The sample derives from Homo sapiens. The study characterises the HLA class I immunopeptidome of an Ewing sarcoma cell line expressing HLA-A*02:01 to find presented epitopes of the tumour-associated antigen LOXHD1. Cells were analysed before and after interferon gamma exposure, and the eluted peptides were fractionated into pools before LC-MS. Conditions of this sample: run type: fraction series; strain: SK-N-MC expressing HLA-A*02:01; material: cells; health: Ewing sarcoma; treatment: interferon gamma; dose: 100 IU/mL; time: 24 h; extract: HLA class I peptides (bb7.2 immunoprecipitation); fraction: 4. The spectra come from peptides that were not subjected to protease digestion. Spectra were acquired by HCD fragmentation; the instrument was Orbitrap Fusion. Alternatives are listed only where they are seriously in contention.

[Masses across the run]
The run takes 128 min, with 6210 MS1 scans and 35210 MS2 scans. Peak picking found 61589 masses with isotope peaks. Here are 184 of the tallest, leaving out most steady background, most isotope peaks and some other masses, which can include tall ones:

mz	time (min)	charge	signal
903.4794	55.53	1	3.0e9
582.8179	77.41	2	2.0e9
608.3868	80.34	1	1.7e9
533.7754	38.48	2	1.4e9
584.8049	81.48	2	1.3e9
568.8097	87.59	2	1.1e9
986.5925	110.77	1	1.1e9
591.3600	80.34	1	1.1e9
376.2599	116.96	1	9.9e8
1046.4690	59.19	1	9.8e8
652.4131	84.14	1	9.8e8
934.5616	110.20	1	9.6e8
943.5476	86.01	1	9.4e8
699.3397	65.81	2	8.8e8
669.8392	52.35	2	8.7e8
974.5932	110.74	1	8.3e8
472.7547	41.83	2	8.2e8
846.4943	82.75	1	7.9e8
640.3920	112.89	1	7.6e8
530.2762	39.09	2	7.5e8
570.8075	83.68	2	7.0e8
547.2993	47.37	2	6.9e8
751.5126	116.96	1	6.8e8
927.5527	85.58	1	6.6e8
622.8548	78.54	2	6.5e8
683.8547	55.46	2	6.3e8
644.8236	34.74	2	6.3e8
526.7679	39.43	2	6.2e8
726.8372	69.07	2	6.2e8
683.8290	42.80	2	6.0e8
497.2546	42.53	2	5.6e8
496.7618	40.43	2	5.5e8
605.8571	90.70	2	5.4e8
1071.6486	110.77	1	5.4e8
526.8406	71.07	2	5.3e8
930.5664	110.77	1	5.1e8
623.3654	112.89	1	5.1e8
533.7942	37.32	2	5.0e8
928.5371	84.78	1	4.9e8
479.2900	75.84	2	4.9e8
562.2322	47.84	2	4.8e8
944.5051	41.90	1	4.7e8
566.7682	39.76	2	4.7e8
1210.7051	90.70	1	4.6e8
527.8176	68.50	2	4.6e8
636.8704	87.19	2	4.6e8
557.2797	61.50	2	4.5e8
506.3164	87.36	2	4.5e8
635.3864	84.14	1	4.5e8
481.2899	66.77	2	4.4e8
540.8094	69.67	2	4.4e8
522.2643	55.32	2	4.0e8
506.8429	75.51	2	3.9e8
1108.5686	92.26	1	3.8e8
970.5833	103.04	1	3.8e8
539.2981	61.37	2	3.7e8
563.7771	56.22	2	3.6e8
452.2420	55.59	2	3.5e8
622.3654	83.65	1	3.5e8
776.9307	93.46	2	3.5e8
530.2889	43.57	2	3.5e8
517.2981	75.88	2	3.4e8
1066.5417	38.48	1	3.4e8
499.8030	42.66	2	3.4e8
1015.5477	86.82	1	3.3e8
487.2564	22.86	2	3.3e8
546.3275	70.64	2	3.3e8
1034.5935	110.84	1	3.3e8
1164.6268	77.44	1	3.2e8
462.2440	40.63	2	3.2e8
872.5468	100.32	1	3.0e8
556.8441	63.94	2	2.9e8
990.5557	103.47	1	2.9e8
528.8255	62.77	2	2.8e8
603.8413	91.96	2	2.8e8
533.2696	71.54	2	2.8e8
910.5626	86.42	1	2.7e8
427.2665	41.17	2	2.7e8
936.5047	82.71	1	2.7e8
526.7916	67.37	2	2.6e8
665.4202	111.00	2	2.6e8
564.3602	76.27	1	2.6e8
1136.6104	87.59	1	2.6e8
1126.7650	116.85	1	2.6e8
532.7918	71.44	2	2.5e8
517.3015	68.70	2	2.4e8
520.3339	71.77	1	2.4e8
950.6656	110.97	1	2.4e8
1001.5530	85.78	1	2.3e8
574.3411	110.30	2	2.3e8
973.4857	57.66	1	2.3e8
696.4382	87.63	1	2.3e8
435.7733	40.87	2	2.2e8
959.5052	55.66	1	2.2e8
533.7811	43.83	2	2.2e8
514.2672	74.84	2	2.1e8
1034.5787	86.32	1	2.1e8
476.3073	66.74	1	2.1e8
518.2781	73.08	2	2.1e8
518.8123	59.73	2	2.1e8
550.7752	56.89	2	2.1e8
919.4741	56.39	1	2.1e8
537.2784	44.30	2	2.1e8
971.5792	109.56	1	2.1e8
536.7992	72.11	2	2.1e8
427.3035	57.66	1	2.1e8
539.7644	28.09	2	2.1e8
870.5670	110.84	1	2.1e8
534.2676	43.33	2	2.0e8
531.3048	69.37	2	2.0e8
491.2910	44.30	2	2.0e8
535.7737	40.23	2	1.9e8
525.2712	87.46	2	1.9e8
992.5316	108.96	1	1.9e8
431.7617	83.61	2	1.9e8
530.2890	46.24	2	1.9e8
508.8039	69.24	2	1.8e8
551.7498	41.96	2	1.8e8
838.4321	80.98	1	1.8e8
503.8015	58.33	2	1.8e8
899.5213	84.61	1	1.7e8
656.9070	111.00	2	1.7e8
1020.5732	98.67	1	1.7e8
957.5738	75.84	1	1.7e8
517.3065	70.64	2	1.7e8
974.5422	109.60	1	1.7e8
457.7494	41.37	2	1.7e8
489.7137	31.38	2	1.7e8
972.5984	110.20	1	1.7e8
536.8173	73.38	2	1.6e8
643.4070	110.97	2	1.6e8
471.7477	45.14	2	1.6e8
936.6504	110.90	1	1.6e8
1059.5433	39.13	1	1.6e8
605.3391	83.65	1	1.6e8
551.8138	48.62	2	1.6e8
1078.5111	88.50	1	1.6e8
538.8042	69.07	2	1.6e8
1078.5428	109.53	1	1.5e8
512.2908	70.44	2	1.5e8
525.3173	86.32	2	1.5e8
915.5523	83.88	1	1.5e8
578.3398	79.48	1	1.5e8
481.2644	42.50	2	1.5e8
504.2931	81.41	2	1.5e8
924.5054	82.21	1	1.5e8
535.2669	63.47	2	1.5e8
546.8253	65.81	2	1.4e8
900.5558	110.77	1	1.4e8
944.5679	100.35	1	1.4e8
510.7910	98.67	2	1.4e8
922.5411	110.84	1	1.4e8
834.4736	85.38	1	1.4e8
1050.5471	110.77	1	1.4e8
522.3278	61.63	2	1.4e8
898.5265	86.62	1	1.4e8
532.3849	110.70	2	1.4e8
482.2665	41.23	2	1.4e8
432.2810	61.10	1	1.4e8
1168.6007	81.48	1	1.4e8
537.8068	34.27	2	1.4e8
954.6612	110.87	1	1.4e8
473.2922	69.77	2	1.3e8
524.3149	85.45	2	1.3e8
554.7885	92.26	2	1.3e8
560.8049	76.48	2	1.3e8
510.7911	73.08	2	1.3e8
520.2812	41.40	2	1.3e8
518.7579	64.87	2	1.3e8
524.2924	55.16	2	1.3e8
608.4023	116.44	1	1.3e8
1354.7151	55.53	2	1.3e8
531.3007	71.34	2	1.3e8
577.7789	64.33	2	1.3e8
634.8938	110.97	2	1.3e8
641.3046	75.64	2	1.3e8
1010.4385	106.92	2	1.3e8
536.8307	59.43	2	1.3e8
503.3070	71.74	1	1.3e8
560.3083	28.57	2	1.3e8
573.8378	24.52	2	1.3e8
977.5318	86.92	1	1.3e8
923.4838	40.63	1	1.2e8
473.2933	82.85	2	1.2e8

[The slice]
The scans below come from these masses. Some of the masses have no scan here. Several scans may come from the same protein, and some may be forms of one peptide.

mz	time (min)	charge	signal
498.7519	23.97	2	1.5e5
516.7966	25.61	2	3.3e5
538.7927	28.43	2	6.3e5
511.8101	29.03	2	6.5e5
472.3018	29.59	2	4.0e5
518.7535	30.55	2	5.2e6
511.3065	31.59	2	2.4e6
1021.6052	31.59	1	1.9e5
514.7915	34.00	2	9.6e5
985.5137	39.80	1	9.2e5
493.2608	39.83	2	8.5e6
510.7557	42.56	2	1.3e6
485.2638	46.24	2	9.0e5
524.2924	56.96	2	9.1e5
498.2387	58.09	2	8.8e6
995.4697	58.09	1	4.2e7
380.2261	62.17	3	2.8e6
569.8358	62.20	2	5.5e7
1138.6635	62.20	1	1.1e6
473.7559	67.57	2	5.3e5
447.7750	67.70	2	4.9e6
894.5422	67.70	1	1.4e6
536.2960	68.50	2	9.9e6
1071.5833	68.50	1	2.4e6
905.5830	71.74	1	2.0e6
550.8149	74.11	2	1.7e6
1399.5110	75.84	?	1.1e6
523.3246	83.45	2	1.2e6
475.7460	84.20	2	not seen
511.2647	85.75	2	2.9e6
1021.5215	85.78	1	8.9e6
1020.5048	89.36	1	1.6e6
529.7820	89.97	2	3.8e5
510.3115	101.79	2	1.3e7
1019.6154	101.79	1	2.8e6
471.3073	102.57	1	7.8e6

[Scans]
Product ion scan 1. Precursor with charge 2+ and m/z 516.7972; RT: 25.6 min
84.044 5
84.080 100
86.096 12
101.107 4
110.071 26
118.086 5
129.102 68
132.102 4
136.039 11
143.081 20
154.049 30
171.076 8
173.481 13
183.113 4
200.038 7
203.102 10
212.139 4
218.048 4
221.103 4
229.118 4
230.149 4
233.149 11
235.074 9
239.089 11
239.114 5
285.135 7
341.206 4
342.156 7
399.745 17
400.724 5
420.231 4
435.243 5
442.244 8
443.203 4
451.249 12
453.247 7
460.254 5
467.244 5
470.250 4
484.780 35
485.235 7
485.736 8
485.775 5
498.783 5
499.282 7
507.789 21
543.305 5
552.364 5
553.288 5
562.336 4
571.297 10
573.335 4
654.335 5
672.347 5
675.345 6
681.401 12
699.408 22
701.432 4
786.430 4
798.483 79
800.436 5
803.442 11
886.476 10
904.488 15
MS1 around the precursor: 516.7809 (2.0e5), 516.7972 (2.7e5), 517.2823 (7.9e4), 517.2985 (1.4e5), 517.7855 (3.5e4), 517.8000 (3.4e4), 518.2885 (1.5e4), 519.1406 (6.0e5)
Peaks accounted for:
mz,ion
132.102,y(1)
233.149,y(2)
675.345,y(6)
803.442,y(7)
904.488,y(8)
230.149,b(2)
562.336,b(5)
800.436,b(7)
400.724,b(7)^2
451.249,b(8)^2
453.247,y(4)-H2O
886.476,y(8)-H2O
212.139,b(2)-H2O
442.244,b(8)-H2O^2
101.107,a(1)
507.789,prec-H2O^2
342.156,internal GFH
443.203,internal GFHT
470.250,internal KGFH
84.080,immonium K-NH3
86.096,immonium L/I
110.071,immonium H
Top hit: KTKGFHTTI, 0.95
Protein: Calponin-3 (CNN3, Q15417)

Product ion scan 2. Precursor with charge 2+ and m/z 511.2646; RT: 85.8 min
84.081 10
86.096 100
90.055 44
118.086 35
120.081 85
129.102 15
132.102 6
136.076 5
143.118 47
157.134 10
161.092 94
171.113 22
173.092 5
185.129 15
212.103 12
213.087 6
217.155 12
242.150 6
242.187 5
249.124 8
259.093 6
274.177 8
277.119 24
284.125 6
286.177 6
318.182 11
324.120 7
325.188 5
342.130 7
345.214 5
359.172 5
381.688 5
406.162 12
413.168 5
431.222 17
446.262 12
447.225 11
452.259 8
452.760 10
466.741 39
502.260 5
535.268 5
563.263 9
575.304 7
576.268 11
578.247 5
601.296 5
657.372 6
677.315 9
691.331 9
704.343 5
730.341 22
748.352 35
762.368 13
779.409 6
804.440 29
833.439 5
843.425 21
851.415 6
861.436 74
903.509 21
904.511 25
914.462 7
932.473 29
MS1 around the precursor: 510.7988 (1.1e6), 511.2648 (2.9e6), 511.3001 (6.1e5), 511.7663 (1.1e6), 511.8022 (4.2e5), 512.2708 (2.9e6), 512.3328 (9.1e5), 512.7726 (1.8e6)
Peaks accounted for:
mz,ion
90.055,y(1)
161.092,y(2)
274.177,y(3)
345.214,y(4)
446.262,y(5)
575.304,y(6)
704.343,y(7)
851.415,y(8)
171.113,b(2)
318.182,b(3)
447.225,b(4)
576.268,b(5)
677.315,b(6)
748.352,b(7)
861.436,b(8)
932.473,b(9)
730.341,b(7)-H2O
843.425,b(8)-H2O
914.462,b(9)-H2O
143.118,a(2)
833.439,a(8)
502.260,prec-H2O^2
157.134,internal AL-CO
173.092,internal TA
185.129,internal AL
249.124,internal FE-CO
259.093,internal EE
277.119,internal FE
286.177,internal TAL
406.162,internal FEE
86.096,immonium L/I
120.081,immonium F
Top hit: GLFEETALAA, 0.99
Protein: Sodium/potassium-transporting ATPase subunit alpha-1 (ATP1A1, P05023) (or a close relative)

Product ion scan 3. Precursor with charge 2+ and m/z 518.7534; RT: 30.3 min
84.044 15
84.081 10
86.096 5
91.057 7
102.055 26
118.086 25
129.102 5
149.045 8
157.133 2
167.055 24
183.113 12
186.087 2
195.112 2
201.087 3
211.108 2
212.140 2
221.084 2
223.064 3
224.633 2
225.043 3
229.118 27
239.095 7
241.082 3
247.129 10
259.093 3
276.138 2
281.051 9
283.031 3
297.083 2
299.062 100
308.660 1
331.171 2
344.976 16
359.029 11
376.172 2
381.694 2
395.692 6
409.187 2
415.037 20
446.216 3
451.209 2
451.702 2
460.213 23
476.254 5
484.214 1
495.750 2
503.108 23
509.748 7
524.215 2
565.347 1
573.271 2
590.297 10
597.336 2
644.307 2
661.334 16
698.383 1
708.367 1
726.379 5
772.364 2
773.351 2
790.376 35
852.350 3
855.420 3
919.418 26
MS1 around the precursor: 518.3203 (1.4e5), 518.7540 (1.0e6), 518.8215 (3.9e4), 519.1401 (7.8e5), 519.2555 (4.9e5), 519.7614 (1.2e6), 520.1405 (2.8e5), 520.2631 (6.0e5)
Peaks accounted for:
mz,ion
118.086,y(1)
247.129,y(2)
376.172,y(3)
276.138,b(2)
476.254,b(4)
590.297,b(5)
661.334,b(6)
331.171,b(6)^2
790.376,b(7)
395.692,b(7)^2
919.418,b(8)
460.213,b(8)^2
229.118,y(2)-H2O
212.140,b(2)-CH4SO
573.271,b(5)-NH3
597.336,b(6)-CH4SO
644.307,b(6)-NH3
726.379,b(7)-CH4SO
772.364,b(7)-H2O
773.351,b(7)-NH3
855.420,b(8)-CH4SO
451.209,b(8)-H2O^2
451.702,b(8)-NH3^2
509.748,prec-H2O^2
84.044,immonium E-H2O
84.081,immonium K-NH3
86.096,immonium L/I
102.055,immonium E
Top hit: KM[Oxidation]SINAEEV, 0.99
Protein: Sodium/potassium-transporting ATPase subunit alpha-1 (ATP1A1, P05023)

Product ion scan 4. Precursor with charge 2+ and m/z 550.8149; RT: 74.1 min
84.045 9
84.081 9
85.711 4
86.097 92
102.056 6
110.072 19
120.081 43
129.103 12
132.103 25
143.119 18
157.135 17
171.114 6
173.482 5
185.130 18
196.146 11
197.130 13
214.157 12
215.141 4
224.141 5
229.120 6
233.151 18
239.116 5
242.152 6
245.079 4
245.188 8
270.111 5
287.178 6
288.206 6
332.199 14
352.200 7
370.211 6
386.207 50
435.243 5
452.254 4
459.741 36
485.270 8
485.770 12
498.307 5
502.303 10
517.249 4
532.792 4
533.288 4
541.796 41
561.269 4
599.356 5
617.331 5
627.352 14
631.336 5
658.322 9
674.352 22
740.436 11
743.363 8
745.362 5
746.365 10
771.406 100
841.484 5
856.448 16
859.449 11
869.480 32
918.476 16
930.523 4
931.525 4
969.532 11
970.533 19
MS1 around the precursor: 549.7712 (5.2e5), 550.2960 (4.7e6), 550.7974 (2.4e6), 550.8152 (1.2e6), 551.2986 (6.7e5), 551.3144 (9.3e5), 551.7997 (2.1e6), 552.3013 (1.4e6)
Peaks accounted for:
mz,ion
132.103,y(1)
245.188,y(2)
930.523,y(8)
171.114,b(2)
743.363,b(7)
856.448,b(8)
969.532,b(9)
485.270,b(9)^2
143.119,a(2)
84.045,immonium E-H2O
84.081,immonium K-NH3
86.097,immonium L/I
102.056,immonium E
931.525,y(8) iso1
Top hit: GLDEAKEILL, 0.50; alternatively GLAMWPSLLL, 0.40
The fragments do not clearly separate these candidates.
Protein: Tetratricopeptide repeat protein 39C (TTC39C, Q8N584), if the peptide is right
Likely interfering peptide: ALFPGDVDRL (2+, m/z 551.80): b(2) 185.130, y(2) 288.206, b(3) 332.199, y(4) 502.303, y(5) 617.331, y(6) 674.352, y(7) 771.406, y(8) 918.476

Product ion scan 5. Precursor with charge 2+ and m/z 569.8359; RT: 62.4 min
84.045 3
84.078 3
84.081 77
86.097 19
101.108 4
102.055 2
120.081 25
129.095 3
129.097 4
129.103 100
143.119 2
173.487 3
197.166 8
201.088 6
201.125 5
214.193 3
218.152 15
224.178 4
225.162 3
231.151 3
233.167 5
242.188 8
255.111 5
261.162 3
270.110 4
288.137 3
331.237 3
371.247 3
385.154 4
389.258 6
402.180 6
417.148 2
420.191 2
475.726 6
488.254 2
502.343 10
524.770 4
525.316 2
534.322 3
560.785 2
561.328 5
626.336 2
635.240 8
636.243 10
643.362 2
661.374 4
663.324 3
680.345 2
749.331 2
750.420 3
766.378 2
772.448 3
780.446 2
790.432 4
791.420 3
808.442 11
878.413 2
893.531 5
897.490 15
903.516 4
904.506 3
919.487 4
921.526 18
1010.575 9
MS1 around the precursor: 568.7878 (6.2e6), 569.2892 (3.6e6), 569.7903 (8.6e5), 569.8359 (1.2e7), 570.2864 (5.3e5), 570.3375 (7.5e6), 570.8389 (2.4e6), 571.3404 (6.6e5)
Peaks accounted for:
mz,ion
218.152,y(2)
331.237,y(3)
750.420,y(7)
897.490,y(8)
1010.575,y(9)
242.188,b(2)
389.258,b(3)
661.374,b(6)
808.442,b(7)
921.526,b(8)
525.316,b(9)^2
201.125,y(2)-NH3
224.178,b(2)-H2O
225.162,b(2)-NH3
371.247,b(3)-H2O
643.362,b(6)-H2O
790.432,b(7)-H2O
791.420,b(7)-NH3
903.516,b(8)-H2O
904.506,b(8)-NH3
101.108,a(1)
214.193,a(2)
780.446,a(7)
893.531,a(8)
561.328,prec-NH3^2
420.191,internal FNGT
84.081,immonium K-NH3
86.097,immonium L/I
120.081,immonium F
Top hit: KLFNGTFLKA, 0.99
Protein: Vacuolar fusion protein CCZ1 homolog (CCZ1, P86791)

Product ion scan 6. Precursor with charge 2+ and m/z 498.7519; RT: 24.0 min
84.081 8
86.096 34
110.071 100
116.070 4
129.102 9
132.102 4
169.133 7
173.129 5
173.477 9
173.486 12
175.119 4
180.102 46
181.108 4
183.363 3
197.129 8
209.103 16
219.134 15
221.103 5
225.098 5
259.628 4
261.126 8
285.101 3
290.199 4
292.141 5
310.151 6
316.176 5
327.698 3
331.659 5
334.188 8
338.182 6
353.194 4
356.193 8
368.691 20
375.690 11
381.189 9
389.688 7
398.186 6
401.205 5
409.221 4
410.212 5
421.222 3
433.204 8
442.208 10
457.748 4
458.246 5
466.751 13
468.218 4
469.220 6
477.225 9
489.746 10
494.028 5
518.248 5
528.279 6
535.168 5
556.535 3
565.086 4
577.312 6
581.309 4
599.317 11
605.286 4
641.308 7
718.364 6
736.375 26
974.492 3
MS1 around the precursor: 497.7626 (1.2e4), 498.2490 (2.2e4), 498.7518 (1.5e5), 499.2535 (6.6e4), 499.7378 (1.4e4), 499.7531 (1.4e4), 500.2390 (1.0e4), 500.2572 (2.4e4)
Peaks accounted for:
mz,ion
132.102,y(1)
219.134,y(2)
356.193,y(3)
528.279,y(5)
599.317,y(6)
736.375,y(7)
368.691,y(7)^2
442.208,y(8)^2
261.126,b(2)
398.186,b(3)
469.220,b(4)
641.308,b(6)
389.688,b(7)^2
433.204,b(8)^2
338.182,y(3)-H2O
409.221,y(4)-H2O
581.309,y(6)-H2O
718.364,y(7)-H2O
410.212,y(8)-CH4SO^2
197.129,b(2)-CH4SO
334.188,b(3)-CH4SO
577.312,b(6)-CH4SO
466.751,prec-CH4SO^2
489.746,prec-H2O^2
181.108,internal HA-CO
209.103,internal HA
225.098,internal HS
285.101,internal M[Oxidation]H
292.141,internal HAT-H2O
310.151,internal HAT
381.189,internal HATA
86.096,immonium L/I
110.071,immonium H
Top hit: LM[Oxidation]HATAHSL, 0.99
Protein: DNA mismatch repair protein Msh6 (MSH6, P52701)

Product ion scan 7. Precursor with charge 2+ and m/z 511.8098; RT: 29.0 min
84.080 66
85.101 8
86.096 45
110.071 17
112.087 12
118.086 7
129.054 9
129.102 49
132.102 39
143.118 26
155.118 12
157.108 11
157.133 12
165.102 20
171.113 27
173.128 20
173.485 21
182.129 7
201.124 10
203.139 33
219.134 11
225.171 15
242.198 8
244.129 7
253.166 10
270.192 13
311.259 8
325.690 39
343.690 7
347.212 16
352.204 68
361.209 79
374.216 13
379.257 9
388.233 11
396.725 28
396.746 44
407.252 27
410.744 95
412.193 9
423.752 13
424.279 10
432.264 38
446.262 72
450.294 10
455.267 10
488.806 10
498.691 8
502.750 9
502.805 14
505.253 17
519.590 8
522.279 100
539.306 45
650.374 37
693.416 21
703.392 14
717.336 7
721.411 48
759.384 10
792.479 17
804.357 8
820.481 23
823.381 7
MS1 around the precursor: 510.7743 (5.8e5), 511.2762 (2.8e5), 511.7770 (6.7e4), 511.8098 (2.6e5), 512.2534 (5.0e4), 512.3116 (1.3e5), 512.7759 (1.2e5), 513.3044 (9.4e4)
Peaks accounted for:
mz,ion
132.102,y(1)
203.139,y(2)
270.192,b(2)
407.252,b(3)
522.279,b(4)
650.374,b(5)
325.690,b(5)^2
721.411,b(6)
361.209,b(6)^2
820.481,b(7)
410.744,b(7)^2
446.262,b(8)^2
253.166,b(2)-NH3
505.253,b(4)-NH3
352.204,b(6)-H2O^2
242.198,a(2)
379.257,a(3)
693.416,a(6)
792.479,a(7)
502.805,prec-H2O^2
143.118,internal AV-CO
171.113,internal AV
244.129,internal DK
84.080,immonium K-NH3
86.096,immonium L/I
110.071,immonium H
112.087,immonium R-NH3
Top hit: RIHDKAVAL, 0.99
Protein: Myomegalin (PDE4DIP, Q5VU43)

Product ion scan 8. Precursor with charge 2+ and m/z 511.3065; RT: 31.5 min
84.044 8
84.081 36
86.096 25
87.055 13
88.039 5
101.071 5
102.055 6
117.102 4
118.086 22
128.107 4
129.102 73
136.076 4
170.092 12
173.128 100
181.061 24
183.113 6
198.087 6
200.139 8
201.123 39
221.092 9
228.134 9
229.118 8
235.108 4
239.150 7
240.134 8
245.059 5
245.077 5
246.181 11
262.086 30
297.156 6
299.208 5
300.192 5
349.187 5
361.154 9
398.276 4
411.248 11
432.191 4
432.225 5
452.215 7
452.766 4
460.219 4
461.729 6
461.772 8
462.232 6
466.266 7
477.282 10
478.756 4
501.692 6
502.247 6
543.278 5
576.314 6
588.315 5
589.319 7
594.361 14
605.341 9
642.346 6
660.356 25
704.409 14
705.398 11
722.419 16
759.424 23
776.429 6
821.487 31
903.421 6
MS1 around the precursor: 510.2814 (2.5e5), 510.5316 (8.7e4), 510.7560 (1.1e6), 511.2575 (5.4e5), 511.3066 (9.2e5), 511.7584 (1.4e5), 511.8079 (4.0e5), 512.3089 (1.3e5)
Peaks accounted for:
mz,ion
118.086,y(1)
246.181,y(2)
466.266,y(4)
594.361,y(5)
722.419,y(6)
821.487,y(7)
411.248,y(7)^2
201.123,b(2)
300.192,b(3)
776.429,b(7)
452.766,b(8)^2
705.398,y(6)-NH3
183.113,b(2)-H2O
173.128,a(2)
349.187,internal KGY
477.282,internal KGYK
84.044,immonium Q-NH3
84.081,immonium K-NH3
86.096,immonium L/I
101.071,immonium Q
136.076,immonium Y
Top hit: SLVQKGYKV, 0.99
Protein: DNA mismatch repair protein Msh6 (MSH6, P52701)

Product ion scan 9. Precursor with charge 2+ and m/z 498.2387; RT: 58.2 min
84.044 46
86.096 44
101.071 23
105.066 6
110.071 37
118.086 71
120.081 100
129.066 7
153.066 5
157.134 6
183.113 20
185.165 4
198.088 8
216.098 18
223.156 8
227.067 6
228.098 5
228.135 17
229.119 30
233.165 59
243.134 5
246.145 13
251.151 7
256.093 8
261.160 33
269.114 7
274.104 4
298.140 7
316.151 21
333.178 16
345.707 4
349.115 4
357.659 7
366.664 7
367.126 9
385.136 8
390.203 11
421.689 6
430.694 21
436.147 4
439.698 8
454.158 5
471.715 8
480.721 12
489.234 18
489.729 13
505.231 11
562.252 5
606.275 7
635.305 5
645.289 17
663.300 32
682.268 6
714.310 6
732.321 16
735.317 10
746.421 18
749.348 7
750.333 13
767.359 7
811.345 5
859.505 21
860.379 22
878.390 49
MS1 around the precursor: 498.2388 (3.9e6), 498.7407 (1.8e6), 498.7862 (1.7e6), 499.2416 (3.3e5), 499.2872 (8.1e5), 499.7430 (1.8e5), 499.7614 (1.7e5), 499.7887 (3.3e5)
Peaks accounted for:
mz,ion
118.086,y(1)
246.145,y(2)
333.178,y(3)
606.275,y(6)
735.317,y(7)
261.160,b(2)
390.203,b(3)
505.231,b(4)
562.252,b(5)
663.300,b(6)
750.333,b(7)
878.390,b(8)
228.135,y(2)-H2O
229.119,y(2)-NH3
316.151,y(3)-NH3
645.289,b(6)-H2O
732.321,b(7)-H2O
860.379,b(8)-H2O
233.165,a(2)
635.305,a(6)
489.234,prec-H2O^2
489.729,prec-NH3^2
198.088,internal SQ-H2O
216.098,internal SQ
243.134,internal LE
256.093,internal DGT-H2O
274.104,internal DGT
84.044,immonium E-H2O
86.096,immonium L/I
101.071,immonium Q
120.081,immonium F
Top hit: FLEDGTSQV, 0.99
Protein: MAP7 domain-containing protein 3 (MAP7D3, Q8IWC1)

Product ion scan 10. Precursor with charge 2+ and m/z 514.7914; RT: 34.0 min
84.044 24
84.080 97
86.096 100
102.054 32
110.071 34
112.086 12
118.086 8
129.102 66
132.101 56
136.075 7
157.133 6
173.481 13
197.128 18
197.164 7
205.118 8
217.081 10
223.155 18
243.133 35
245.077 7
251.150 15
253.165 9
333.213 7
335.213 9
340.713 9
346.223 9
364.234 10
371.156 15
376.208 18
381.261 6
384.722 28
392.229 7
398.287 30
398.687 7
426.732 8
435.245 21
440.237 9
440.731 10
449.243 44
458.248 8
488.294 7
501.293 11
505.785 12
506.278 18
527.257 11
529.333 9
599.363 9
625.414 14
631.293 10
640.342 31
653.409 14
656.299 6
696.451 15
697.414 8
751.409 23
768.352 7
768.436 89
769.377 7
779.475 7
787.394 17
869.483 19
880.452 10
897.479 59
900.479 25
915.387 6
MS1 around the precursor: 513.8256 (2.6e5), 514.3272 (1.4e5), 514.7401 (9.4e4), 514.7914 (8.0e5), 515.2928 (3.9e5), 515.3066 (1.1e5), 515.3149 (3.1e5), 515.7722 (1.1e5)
Peaks accounted for:
mz,ion
132.101,y(1)
631.293,y(6)
787.394,y(7)
900.479,y(8)
398.287,b(3)
653.409,b(6)
768.436,b(7)
384.722,b(7)^2
897.479,b(8)
449.243,b(8)^2
243.133,y(2)-H2O
769.377,y(7)-H2O
381.261,b(3)-NH3
751.409,b(7)-NH3
376.208,b(7)-NH3^2
880.452,b(8)-NH3
440.237,b(8)-H2O^2
440.731,b(8)-NH3^2
625.414,a(6)
869.483,a(8)
505.785,prec-H2O^2
506.278,prec-NH3^2
217.081,internal DE-CO
245.077,internal DE
371.156,internal PSAD
84.044,immonium E-H2O
84.080,immonium K-NH3
86.096,immonium L/I
102.054,immonium E
112.086,immonium R-NH3
Top hit: KLRPSADEL, 0.99
Protein: Mitogen-activated protein kinase kinase kinase 2 (MAP3K2, Q9Y2U5)
Likely interfering peptide: HILHPVKSV (2+, m/z 515.31): y(1) 118.086, y(2) 205.118, b(2) 251.150, y(3) 333.213, b(3) 364.234, b(4) 501.293, y(5) 529.333, b(6) 697.414, y(7) 779.475

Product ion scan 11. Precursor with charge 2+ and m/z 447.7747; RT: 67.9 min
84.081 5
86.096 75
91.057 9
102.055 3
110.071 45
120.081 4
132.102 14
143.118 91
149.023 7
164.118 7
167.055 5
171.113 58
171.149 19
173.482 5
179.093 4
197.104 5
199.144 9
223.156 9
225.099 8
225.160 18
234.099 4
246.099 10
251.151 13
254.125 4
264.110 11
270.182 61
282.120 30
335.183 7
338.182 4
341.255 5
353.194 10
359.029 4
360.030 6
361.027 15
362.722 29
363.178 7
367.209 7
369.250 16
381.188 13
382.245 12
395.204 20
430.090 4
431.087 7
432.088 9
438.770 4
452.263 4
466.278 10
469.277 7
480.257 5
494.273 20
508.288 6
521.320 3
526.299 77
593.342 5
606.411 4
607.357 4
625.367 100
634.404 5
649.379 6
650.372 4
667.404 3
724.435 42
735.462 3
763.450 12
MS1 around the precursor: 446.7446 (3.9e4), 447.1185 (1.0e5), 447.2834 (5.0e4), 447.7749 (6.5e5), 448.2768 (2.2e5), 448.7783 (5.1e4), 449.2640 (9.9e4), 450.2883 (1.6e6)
Peaks accounted for:
mz,ion
132.102,y(1)
382.245,y(3)
469.277,y(4)
526.299,y(5)
625.367,y(6)
724.435,y(7)
362.722,y(7)^2
171.113,b(2)
270.182,b(3)
369.250,b(4)
763.450,b(8)
508.288,y(5)-H2O
607.357,y(6)-H2O
143.118,a(2)
341.255,a(4)
438.770,prec-H2O^2
171.149,internal VV-CO
197.104,internal SH-CO
199.144,internal VV
223.156,internal HL-CO
225.099,internal SH
251.151,internal HL
264.110,internal GSH-H2O
282.120,internal GSH
338.182,internal SHL
381.188,internal VGSH
395.204,internal GSHL
86.096,immonium L/I
110.071,immonium H
Top hit: GLVVGSHLL, 0.99
Protein: Gamma-secretase subunit APH-1A (APH1A, Q96BI3)

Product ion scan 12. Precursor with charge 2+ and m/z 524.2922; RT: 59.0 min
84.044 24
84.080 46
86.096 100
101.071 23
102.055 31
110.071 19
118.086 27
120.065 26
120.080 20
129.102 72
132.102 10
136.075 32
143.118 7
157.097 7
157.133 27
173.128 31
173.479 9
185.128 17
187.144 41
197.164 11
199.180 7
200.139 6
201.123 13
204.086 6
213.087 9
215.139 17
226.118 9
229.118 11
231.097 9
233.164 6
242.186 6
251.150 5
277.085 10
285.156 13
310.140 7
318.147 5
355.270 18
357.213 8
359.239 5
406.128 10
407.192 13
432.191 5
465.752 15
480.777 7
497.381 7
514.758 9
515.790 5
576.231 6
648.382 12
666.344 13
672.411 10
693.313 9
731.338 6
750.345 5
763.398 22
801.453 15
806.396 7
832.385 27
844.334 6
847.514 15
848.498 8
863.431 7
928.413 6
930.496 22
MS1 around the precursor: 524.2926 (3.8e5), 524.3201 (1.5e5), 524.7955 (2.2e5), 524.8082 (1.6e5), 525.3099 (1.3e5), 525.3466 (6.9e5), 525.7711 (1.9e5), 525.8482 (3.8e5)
Peaks accounted for:
mz,ion
118.086,y(1)
693.313,y(6)
806.396,y(7)
242.186,b(2)
355.270,b(3)
672.411,b(6)
801.453,b(7)
930.496,b(8)
465.752,b(8)^2
229.118,y(2)-H2O
318.147,internal GIM[Oxidation]
406.128,internal M[Oxidation]EE
84.044,immonium E-H2O
84.080,immonium K-NH3
86.096,immonium L/I
102.055,immonium E
Top hit: KIIGIM[Oxidation]EEV, 0.99
Protein: DNA mismatch repair protein Msh6 (MSH6, P52701)

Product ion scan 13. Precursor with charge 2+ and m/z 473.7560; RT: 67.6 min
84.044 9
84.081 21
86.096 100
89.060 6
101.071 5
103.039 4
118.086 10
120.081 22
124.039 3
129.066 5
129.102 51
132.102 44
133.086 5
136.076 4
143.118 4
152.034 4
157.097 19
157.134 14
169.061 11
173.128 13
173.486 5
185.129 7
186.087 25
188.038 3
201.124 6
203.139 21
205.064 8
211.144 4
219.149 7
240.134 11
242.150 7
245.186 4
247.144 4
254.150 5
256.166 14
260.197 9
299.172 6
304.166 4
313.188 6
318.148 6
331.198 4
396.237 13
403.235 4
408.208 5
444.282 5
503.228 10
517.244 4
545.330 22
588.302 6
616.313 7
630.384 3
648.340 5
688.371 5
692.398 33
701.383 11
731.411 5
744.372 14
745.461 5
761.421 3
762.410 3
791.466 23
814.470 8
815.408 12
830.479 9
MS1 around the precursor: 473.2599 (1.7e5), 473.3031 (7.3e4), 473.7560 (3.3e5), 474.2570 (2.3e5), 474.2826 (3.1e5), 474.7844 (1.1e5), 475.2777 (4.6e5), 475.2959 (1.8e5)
Peaks accounted for:
mz,ion
132.102,y(1)
203.139,y(2)
331.198,y(3)
444.282,y(4)
648.340,y(6)
761.421,y(7)
186.087,b(2)
299.172,b(3)
503.228,b(5)
616.313,b(6)
744.372,b(7)
815.408,b(8)
185.129,y(2)-H2O
313.188,y(3)-H2O
169.061,b(2)-NH3
318.148,internal IGM[Oxidation]
84.044,immonium Q-NH3
86.096,immonium L/I
101.071,immonium Q
Top hit: GQIGM[Oxidation]IQAL, 0.99
Protein: Sodium/potassium-transporting ATPase subunit alpha-1 (ATP1A1, P05023) (or a close relative)
Likely interfering peptide: GVVFGVEKL (2+, m/z 474.28): b(2) 157.097, b(3) 256.166, y(2) 260.197, b(4) 403.235, y(5) 545.330, b(7) 688.371, y(6) 692.398, y(7) 791.466

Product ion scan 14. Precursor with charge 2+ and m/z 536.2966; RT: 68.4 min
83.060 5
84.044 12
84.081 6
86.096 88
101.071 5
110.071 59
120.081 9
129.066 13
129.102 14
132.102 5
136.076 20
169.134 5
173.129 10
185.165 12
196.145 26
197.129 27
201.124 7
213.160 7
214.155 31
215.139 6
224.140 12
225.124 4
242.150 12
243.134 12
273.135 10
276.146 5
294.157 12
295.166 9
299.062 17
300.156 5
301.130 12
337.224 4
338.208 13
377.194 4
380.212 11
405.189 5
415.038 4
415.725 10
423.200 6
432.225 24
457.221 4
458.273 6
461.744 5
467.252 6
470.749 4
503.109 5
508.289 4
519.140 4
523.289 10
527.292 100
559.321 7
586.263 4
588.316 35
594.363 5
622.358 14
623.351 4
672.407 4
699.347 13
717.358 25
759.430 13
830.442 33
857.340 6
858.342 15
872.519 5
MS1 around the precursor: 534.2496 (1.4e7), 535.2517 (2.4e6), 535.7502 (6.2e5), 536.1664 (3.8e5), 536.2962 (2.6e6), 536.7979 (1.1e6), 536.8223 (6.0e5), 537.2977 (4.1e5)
Peaks accounted for:
mz,ion
132.102,y(1)
295.166,y(2)
432.225,y(3)
588.316,y(5)
717.358,y(6)
830.442,y(7)
415.725,y(7)^2
242.150,b(2)
470.749,b(8)^2
699.347,y(6)-H2O
224.140,b(2)-H2O
225.124,b(2)-NH3
337.224,b(3)-H2O
338.208,b(3)-NH3
467.252,b(4)-NH3
523.289,b(5)-H2O
622.358,b(6)-H2O
380.212,b(7)-H2O^2
461.744,b(8)-H2O^2
101.071,a(1)
214.155,a(2)
527.292,prec-H2O^2
215.139,internal LE-CO
243.134,internal LE
273.135,internal HY-CO
294.157,internal GVH
300.156,internal LEG
301.130,internal HY
423.200,internal EGVH
457.221,internal GVHY
84.044,immonium E-H2O
86.096,immonium L/I
110.071,immonium H
136.076,immonium Y
Top hit: QILEGVHYL, 0.99
Protein: Mitogen-activated protein kinase kinase kinase 2 (MAP3K2, Q9Y2U5)

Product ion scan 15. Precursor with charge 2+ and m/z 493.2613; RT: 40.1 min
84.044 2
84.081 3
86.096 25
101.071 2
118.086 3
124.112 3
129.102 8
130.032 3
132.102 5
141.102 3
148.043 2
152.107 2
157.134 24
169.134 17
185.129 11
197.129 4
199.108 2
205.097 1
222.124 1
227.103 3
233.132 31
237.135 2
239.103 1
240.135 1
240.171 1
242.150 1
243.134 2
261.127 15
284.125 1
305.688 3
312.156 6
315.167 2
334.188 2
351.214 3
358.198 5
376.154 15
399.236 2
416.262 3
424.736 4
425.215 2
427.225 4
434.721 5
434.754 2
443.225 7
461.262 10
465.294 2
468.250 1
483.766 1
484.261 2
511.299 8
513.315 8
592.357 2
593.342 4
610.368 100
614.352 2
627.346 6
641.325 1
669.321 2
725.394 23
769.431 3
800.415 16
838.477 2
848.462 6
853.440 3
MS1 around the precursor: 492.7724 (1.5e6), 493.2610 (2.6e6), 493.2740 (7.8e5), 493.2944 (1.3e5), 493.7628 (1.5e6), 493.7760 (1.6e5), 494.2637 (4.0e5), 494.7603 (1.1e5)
Peaks accounted for:
mz,ion
118.086,y(1)
416.262,y(4)
513.315,y(5)
610.368,y(6)
305.688,y(6)^2
725.394,y(7)
838.477,y(8)
261.127,b(2)
376.154,b(3)
434.721,b(8)^2
399.236,y(4)-NH3
593.342,y(6)-NH3
197.129,b(2)-CH4SO
312.156,b(3)-CH4SO
233.132,a(2)
461.262,prec-CH4SO^2
351.214,internal PPR
86.096,immonium L/I
Top hit: M[Oxidation]IDPPRAAV, 0.99
Protein: Sodium/potassium-transporting ATPase subunit alpha-1 (ATP1A1, P05023) (or a close relative)
Likely interfering peptide: ALGEKQPEL (2+, m/z 492.77): y(1) 132.102, b(2) 185.129, b(3) 242.150, y(3) 358.198, y(5) 614.352, b(6) 627.346, y(7) 800.415, b(8) 853.440

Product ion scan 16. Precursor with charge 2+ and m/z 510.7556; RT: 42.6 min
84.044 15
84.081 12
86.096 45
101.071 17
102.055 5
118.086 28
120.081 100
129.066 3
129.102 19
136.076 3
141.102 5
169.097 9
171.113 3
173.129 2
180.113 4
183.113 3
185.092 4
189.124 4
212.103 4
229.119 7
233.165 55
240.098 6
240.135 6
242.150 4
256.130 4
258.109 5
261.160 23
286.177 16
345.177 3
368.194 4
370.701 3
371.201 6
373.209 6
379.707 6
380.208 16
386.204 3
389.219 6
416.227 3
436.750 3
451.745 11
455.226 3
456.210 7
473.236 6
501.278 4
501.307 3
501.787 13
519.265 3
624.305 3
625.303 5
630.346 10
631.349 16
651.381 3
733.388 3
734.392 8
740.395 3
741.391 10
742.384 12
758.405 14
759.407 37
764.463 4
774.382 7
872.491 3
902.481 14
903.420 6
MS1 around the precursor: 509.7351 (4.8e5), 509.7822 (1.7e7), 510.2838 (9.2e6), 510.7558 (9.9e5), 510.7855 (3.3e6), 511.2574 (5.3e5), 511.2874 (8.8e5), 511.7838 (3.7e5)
Peaks accounted for:
mz,ion
118.086,y(1)
386.204,b(4)
473.236,b(5)
774.382,b(8)
903.420,b(9)
229.119,y(2)-H2O
183.113,b(2)-NH3
240.135,b(3)-NH3
368.194,b(4)-H2O
455.226,b(5)-H2O
456.210,b(5)-NH3
84.044,immonium E-H2O
84.081,immonium K-NH3
86.096,immonium L/I
102.055,immonium E
Top hit: AKGESLMGEV, 0.85; alternatively another sequence or form, 0.15
Likely interfering peptide: FLQEKSPAV (2+, m/z 509.78): y(2) 189.124, b(2) 261.160, y(3) 286.177, y(4) 373.209, b(3) 389.219, y(5) 501.307, y(6) 630.346, b(6) 733.388, y(7) 758.405

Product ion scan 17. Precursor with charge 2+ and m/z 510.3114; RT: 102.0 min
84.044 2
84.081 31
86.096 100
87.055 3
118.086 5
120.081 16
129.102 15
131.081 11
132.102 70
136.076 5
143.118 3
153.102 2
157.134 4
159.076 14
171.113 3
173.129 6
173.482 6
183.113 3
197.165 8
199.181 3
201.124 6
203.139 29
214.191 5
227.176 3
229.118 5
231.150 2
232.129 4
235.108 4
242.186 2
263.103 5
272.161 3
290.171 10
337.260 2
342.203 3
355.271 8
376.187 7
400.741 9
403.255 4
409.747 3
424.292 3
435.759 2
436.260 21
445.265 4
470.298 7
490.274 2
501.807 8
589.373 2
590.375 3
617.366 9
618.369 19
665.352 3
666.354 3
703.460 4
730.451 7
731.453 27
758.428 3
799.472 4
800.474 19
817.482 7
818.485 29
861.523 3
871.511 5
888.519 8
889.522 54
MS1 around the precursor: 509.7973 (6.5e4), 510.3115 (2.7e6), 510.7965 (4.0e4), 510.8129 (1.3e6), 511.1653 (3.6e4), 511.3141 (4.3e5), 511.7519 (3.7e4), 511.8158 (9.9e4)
Peaks accounted for:
mz,ion
132.102,y(1)
203.139,y(2)
290.171,y(3)
403.255,y(4)
665.352,y(6)
242.186,b(2)
355.271,b(3)
470.298,b(4)
617.366,b(5)
730.451,b(6)
817.482,b(7)
888.519,b(8)
272.161,y(3)-H2O
337.260,b(3)-H2O
799.472,b(7)-H2O
435.759,b(8)-H2O^2
214.191,a(2)
589.373,a(5)
131.081,internal SA-CO
159.076,internal SA
173.129,internal LS-CO
183.113,internal LS-H2O
199.181,internal II-CO
201.124,internal LS
227.176,internal II
229.118,internal ID
235.108,internal DF-CO
263.103,internal DF
342.203,internal IID
376.187,internal IDF
84.081,immonium K-NH3
86.096,immonium L/I
120.081,immonium F
Top hit: KIIDFLSAL, 0.99
Protein: DNA mismatch repair protein Msh6 (MSH6, P52701)

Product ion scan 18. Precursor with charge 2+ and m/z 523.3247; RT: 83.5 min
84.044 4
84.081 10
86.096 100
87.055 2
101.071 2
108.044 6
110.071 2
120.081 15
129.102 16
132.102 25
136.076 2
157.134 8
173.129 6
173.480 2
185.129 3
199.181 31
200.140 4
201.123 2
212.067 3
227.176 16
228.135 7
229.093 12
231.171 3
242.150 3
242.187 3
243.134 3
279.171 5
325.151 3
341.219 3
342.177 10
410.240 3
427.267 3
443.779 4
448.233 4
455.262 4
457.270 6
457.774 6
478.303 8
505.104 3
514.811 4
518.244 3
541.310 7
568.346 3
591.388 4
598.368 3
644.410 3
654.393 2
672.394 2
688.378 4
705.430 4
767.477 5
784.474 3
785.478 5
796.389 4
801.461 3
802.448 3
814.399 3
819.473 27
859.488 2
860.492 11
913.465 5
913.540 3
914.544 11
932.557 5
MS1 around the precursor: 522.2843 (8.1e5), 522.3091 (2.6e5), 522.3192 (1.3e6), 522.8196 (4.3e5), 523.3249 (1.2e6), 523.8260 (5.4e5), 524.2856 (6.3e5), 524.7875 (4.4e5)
Peaks accounted for:
mz,ion
132.102,y(1)
279.171,y(2)
478.303,y(4)
591.388,y(5)
705.430,y(6)
819.473,y(7)
410.240,y(7)^2
932.557,y(8)
227.176,b(2)
341.219,b(3)
455.262,b(4)
568.346,b(5)
767.477,b(7)
914.544,b(8)
457.774,b(8)^2
802.448,y(7)-NH3
199.181,a(2)
427.267,a(4)
514.811,prec-NH3^2
200.140,internal KA
228.135,internal LN
229.093,internal NN
242.187,internal LK
342.177,internal LNN
84.081,immonium K-NH3
86.096,immonium L/I
87.055,immonium N
120.081,immonium F
Top hit: ILNNLKAFL, 0.99
Protein: F-box only protein 21 (FBXO21, O94952)

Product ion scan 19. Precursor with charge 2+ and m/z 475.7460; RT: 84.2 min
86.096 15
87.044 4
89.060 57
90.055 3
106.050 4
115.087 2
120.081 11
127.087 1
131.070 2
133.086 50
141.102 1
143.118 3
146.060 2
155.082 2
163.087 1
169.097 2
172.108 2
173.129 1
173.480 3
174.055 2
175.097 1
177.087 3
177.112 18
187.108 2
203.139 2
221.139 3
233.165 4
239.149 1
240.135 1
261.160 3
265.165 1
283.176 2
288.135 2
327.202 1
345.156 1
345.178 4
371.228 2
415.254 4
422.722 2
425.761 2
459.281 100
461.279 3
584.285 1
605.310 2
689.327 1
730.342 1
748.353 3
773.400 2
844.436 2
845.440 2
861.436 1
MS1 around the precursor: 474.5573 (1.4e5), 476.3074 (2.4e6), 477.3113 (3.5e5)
Against scan 2, this peptide measures about 71.04 Da lighter. The peaks in common include that scan's b(7), b(8) and y(1). Moved by the same mass: scan 2's y(3) to 203.139 (y(2) here).
Peaks accounted for:
mz,ion
90.055,y(1)
203.139,y(2)
748.353,b(7)
861.436,b(8)
730.342,b(7)-H2O
143.118,a(2)
86.096,immonium L/I
120.081,immonium F
Top hit: GLFEETALA, 0.90
Protein: Sodium/potassium-transporting ATPase subunit alpha-1 (ATP1A1, P05023) (or a close relative)

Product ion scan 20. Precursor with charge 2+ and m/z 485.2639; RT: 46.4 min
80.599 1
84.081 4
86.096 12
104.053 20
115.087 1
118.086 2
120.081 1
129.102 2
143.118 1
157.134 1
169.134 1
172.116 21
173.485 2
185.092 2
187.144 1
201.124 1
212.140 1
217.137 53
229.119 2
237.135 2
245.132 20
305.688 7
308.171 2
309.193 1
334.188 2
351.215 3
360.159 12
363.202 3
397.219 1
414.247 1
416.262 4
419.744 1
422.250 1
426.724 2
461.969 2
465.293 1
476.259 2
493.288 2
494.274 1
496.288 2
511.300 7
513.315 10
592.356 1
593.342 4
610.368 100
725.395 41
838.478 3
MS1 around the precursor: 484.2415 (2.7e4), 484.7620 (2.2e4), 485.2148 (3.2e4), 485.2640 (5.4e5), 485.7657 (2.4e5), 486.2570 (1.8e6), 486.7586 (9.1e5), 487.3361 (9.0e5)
Against scan 15, this peptide measures about 15.99 Da lighter. The peaks in common include scan 15's y(1), y(4), y(5), y(6), y(6)^2, y(7) and y(8). Shifted by that mass, divided by the ion's charge: scan 15's b(2) to 245.132, b(3) to 360.159, b(8)^2 to 426.724.
Peaks accounted for:
mz,ion
118.086,y(1)
416.262,y(4)
513.315,y(5)
610.368,y(6)
305.688,y(6)^2
725.395,y(7)
363.202,y(7)^2
838.478,y(8)
419.744,y(8)^2
245.132,b(2)
360.159,b(3)
426.724,b(8)^2
496.288,y(5)-NH3
593.342,y(6)-NH3
217.137,a(2)
476.259,prec-H2O^2
201.124,internal ID-CO
229.119,internal ID
351.215,internal PPR
422.250,internal PPRA
493.288,internal PPRAA
86.096,immonium L/I
104.053,immonium M
Top hit: MIDPPRAAV, 0.99
Protein: Sodium/potassium-transporting ATPase subunit alpha-1 (ATP1A1, P05023) (or a close relative)

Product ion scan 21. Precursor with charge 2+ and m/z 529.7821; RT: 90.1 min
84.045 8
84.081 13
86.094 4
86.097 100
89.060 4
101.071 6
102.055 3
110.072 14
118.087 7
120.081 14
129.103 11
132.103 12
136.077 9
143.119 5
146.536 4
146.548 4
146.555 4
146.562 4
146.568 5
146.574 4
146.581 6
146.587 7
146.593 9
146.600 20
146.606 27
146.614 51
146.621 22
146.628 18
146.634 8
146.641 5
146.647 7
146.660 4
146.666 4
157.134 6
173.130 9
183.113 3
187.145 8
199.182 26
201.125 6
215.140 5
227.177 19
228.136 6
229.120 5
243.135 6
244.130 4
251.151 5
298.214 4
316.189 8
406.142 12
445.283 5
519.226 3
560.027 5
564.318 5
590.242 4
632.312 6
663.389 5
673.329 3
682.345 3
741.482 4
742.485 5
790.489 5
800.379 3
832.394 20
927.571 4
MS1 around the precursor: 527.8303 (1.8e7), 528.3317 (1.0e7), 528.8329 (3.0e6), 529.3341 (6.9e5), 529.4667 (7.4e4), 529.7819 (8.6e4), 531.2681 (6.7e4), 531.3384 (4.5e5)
Peaks accounted for: no ion series assigned
Top hit: not identified

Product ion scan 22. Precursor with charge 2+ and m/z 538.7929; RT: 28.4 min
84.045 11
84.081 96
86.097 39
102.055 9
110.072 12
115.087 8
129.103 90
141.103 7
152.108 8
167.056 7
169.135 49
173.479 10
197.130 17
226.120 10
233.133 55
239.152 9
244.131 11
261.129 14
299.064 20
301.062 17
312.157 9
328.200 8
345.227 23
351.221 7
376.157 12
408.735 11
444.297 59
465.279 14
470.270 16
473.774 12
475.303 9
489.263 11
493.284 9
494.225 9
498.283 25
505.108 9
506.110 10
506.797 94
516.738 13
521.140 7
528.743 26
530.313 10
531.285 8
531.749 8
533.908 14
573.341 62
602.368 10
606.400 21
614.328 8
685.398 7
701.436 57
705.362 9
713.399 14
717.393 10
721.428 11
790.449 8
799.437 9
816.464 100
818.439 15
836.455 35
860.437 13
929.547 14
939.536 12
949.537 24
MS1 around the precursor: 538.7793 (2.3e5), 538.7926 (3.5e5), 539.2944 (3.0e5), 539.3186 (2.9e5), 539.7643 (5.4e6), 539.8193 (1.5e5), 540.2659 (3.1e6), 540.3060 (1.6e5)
Peaks accounted for:
mz,ion
345.227,y(3)
444.297,y(4)
573.341,y(5)
701.436,y(6)
351.221,y(6)^2
816.464,y(7)
408.735,y(7)^2
929.547,y(8)
465.279,y(8)^2
261.129,b(2)
376.157,b(3)
328.200,y(3)-NH3
799.437,y(7)-NH3
197.130,b(2)-CH4SO
312.157,b(3)-CH4SO
233.133,a(2)
506.797,prec-CH4SO^2
84.045,immonium E-H2O
84.081,immonium K-NH3
86.097,immonium L/I
102.055,immonium E
Top hit: M[Oxidation]LDKEVRAV, 0.99
Protein: Myotubularin-related protein 13 (SBF2, Q86WG5)

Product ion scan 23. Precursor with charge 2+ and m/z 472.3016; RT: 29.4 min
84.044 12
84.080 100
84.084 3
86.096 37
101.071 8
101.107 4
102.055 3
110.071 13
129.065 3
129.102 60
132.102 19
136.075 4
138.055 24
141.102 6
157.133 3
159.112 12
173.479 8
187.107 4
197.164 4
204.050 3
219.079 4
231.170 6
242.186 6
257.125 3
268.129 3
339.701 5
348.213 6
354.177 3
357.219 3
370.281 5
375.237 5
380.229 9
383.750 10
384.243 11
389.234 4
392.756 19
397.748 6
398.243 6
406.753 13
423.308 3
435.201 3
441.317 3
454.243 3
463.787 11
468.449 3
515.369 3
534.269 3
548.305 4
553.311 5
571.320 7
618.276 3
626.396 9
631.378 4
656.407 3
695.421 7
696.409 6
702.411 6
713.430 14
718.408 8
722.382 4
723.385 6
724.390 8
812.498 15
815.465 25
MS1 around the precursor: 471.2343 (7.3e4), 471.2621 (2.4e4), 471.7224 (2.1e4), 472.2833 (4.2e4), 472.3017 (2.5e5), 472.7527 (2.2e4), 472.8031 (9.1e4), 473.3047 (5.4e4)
Peaks accounted for:
mz,ion
132.102,y(1)
231.170,y(2)
702.411,y(7)
242.186,b(2)
370.281,b(3)
441.317,b(4)
626.396,b(6)
713.430,b(7)
357.219,b(7)^2
812.498,b(8)
406.753,b(8)^2
423.308,b(4)-H2O
695.421,b(7)-H2O
696.409,b(7)-NH3
348.213,b(7)-H2O^2
397.748,b(8)-H2O^2
398.243,b(8)-NH3^2
101.107,a(1)
463.787,prec-NH3^2
257.125,internal AGQ
84.044,immonium Q-NH3
84.080,immonium K-NH3
86.096,immonium L/I
101.071,immonium Q
Top hit: KLKAGQSVI, 0.99
Protein: Calponin-3 (CNN3, Q15417)

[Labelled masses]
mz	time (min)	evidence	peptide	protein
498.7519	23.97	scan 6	LM[Oxidation]HATAHSL	MSH6
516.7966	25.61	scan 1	KTKGFHTTI	CNN3
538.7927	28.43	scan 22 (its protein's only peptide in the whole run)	M[Oxidation]LDKEVRAV	SBF2 (rests on one peptide)
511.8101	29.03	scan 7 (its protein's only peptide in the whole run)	RIHDKAVAL	PDE4DIP (rests on one peptide)
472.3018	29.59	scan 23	KLKAGQSVI	CNN3
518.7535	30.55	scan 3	KM[Oxidation]SINAEEV	ATP1A1
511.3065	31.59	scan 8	SLVQKGYKV	MSH6
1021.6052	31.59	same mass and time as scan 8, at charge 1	SLVQKGYKV	MSH6
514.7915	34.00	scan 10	KLRPSADEL	MAP3K2
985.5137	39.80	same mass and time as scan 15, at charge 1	M[Oxidation]IDPPRAAV	ATP1A1 (or a close relative)
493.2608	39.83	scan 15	M[Oxidation]IDPPRAAV	ATP1A1 (or a close relative)
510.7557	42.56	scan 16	AKGESLMGEV	-
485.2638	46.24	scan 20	MIDPPRAAV	ATP1A1 (or a close relative)
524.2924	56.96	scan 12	KIIGIM[Oxidation]EEV	MSH6
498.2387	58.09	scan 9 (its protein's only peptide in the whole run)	FLEDGTSQV	MAP7D3 (rests on one peptide)
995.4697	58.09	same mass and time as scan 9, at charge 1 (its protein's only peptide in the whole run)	FLEDGTSQV	MAP7D3 (rests on one peptide)
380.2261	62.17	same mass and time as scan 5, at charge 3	KLFNGTFLKA	CCZ1
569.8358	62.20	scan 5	KLFNGTFLKA	CCZ1
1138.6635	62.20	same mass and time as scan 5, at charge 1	KLFNGTFLKA	CCZ1
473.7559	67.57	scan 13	GQIGM[Oxidation]IQAL	ATP1A1 (or a close relative)
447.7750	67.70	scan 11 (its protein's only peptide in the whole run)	GLVVGSHLL	APH1A (rests on one peptide)
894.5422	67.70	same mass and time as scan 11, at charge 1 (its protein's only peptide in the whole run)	GLVVGSHLL	APH1A (rests on one peptide)
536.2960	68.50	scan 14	QILEGVHYL	MAP3K2
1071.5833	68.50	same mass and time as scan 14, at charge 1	QILEGVHYL	MAP3K2
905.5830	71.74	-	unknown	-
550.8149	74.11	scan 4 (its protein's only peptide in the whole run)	GLDEAKEILL (only a guess)	TTC39C, if the peptide is right (rests on one peptide)
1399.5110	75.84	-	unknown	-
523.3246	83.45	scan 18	ILNNLKAFL	FBXO21
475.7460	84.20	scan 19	GLFEETALA	ATP1A1 (or a close relative)
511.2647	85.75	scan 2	GLFEETALAA	ATP1A1 (or a close relative)
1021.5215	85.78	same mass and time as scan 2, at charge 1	GLFEETALAA	ATP1A1 (or a close relative)
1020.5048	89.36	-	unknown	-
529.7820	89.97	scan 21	unknown	-
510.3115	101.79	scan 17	KIIDFLSAL	MSH6
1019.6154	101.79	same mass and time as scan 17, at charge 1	KIIDFLSAL	MSH6
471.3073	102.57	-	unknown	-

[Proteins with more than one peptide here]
- Scans 1 and 23: 2 peptides of Calponin-3 (CNN3, Q15417). These scans cover residues 130-138 and 156-164 of its 329 residues.
- Scans 2, 3, 13, 15, 19 and 20: 5 peptides of Sodium/potassium-transporting ATPase subunit alpha-1 (ATP1A1, P05023). These scans cover residues 177-185, 591-599, 855-863 and 957-966 of its 1023 residues. 4 of the peptides could also come from a close relative.
- Scans 6, 8, 12 and 17: 4 peptides of DNA mismatch repair protein Msh6 (MSH6, P52701). These scans cover residues 472-480, 854-862, 870-878 and 1201-1209 of its 1360 residues.
- Scans 10 and 14: 2 peptides of Mitogen-activated protein kinase kinase kinase 2 (MAP3K2, Q9Y2U5). These scans cover residues 466-474 and 602-610 of its 619 residues.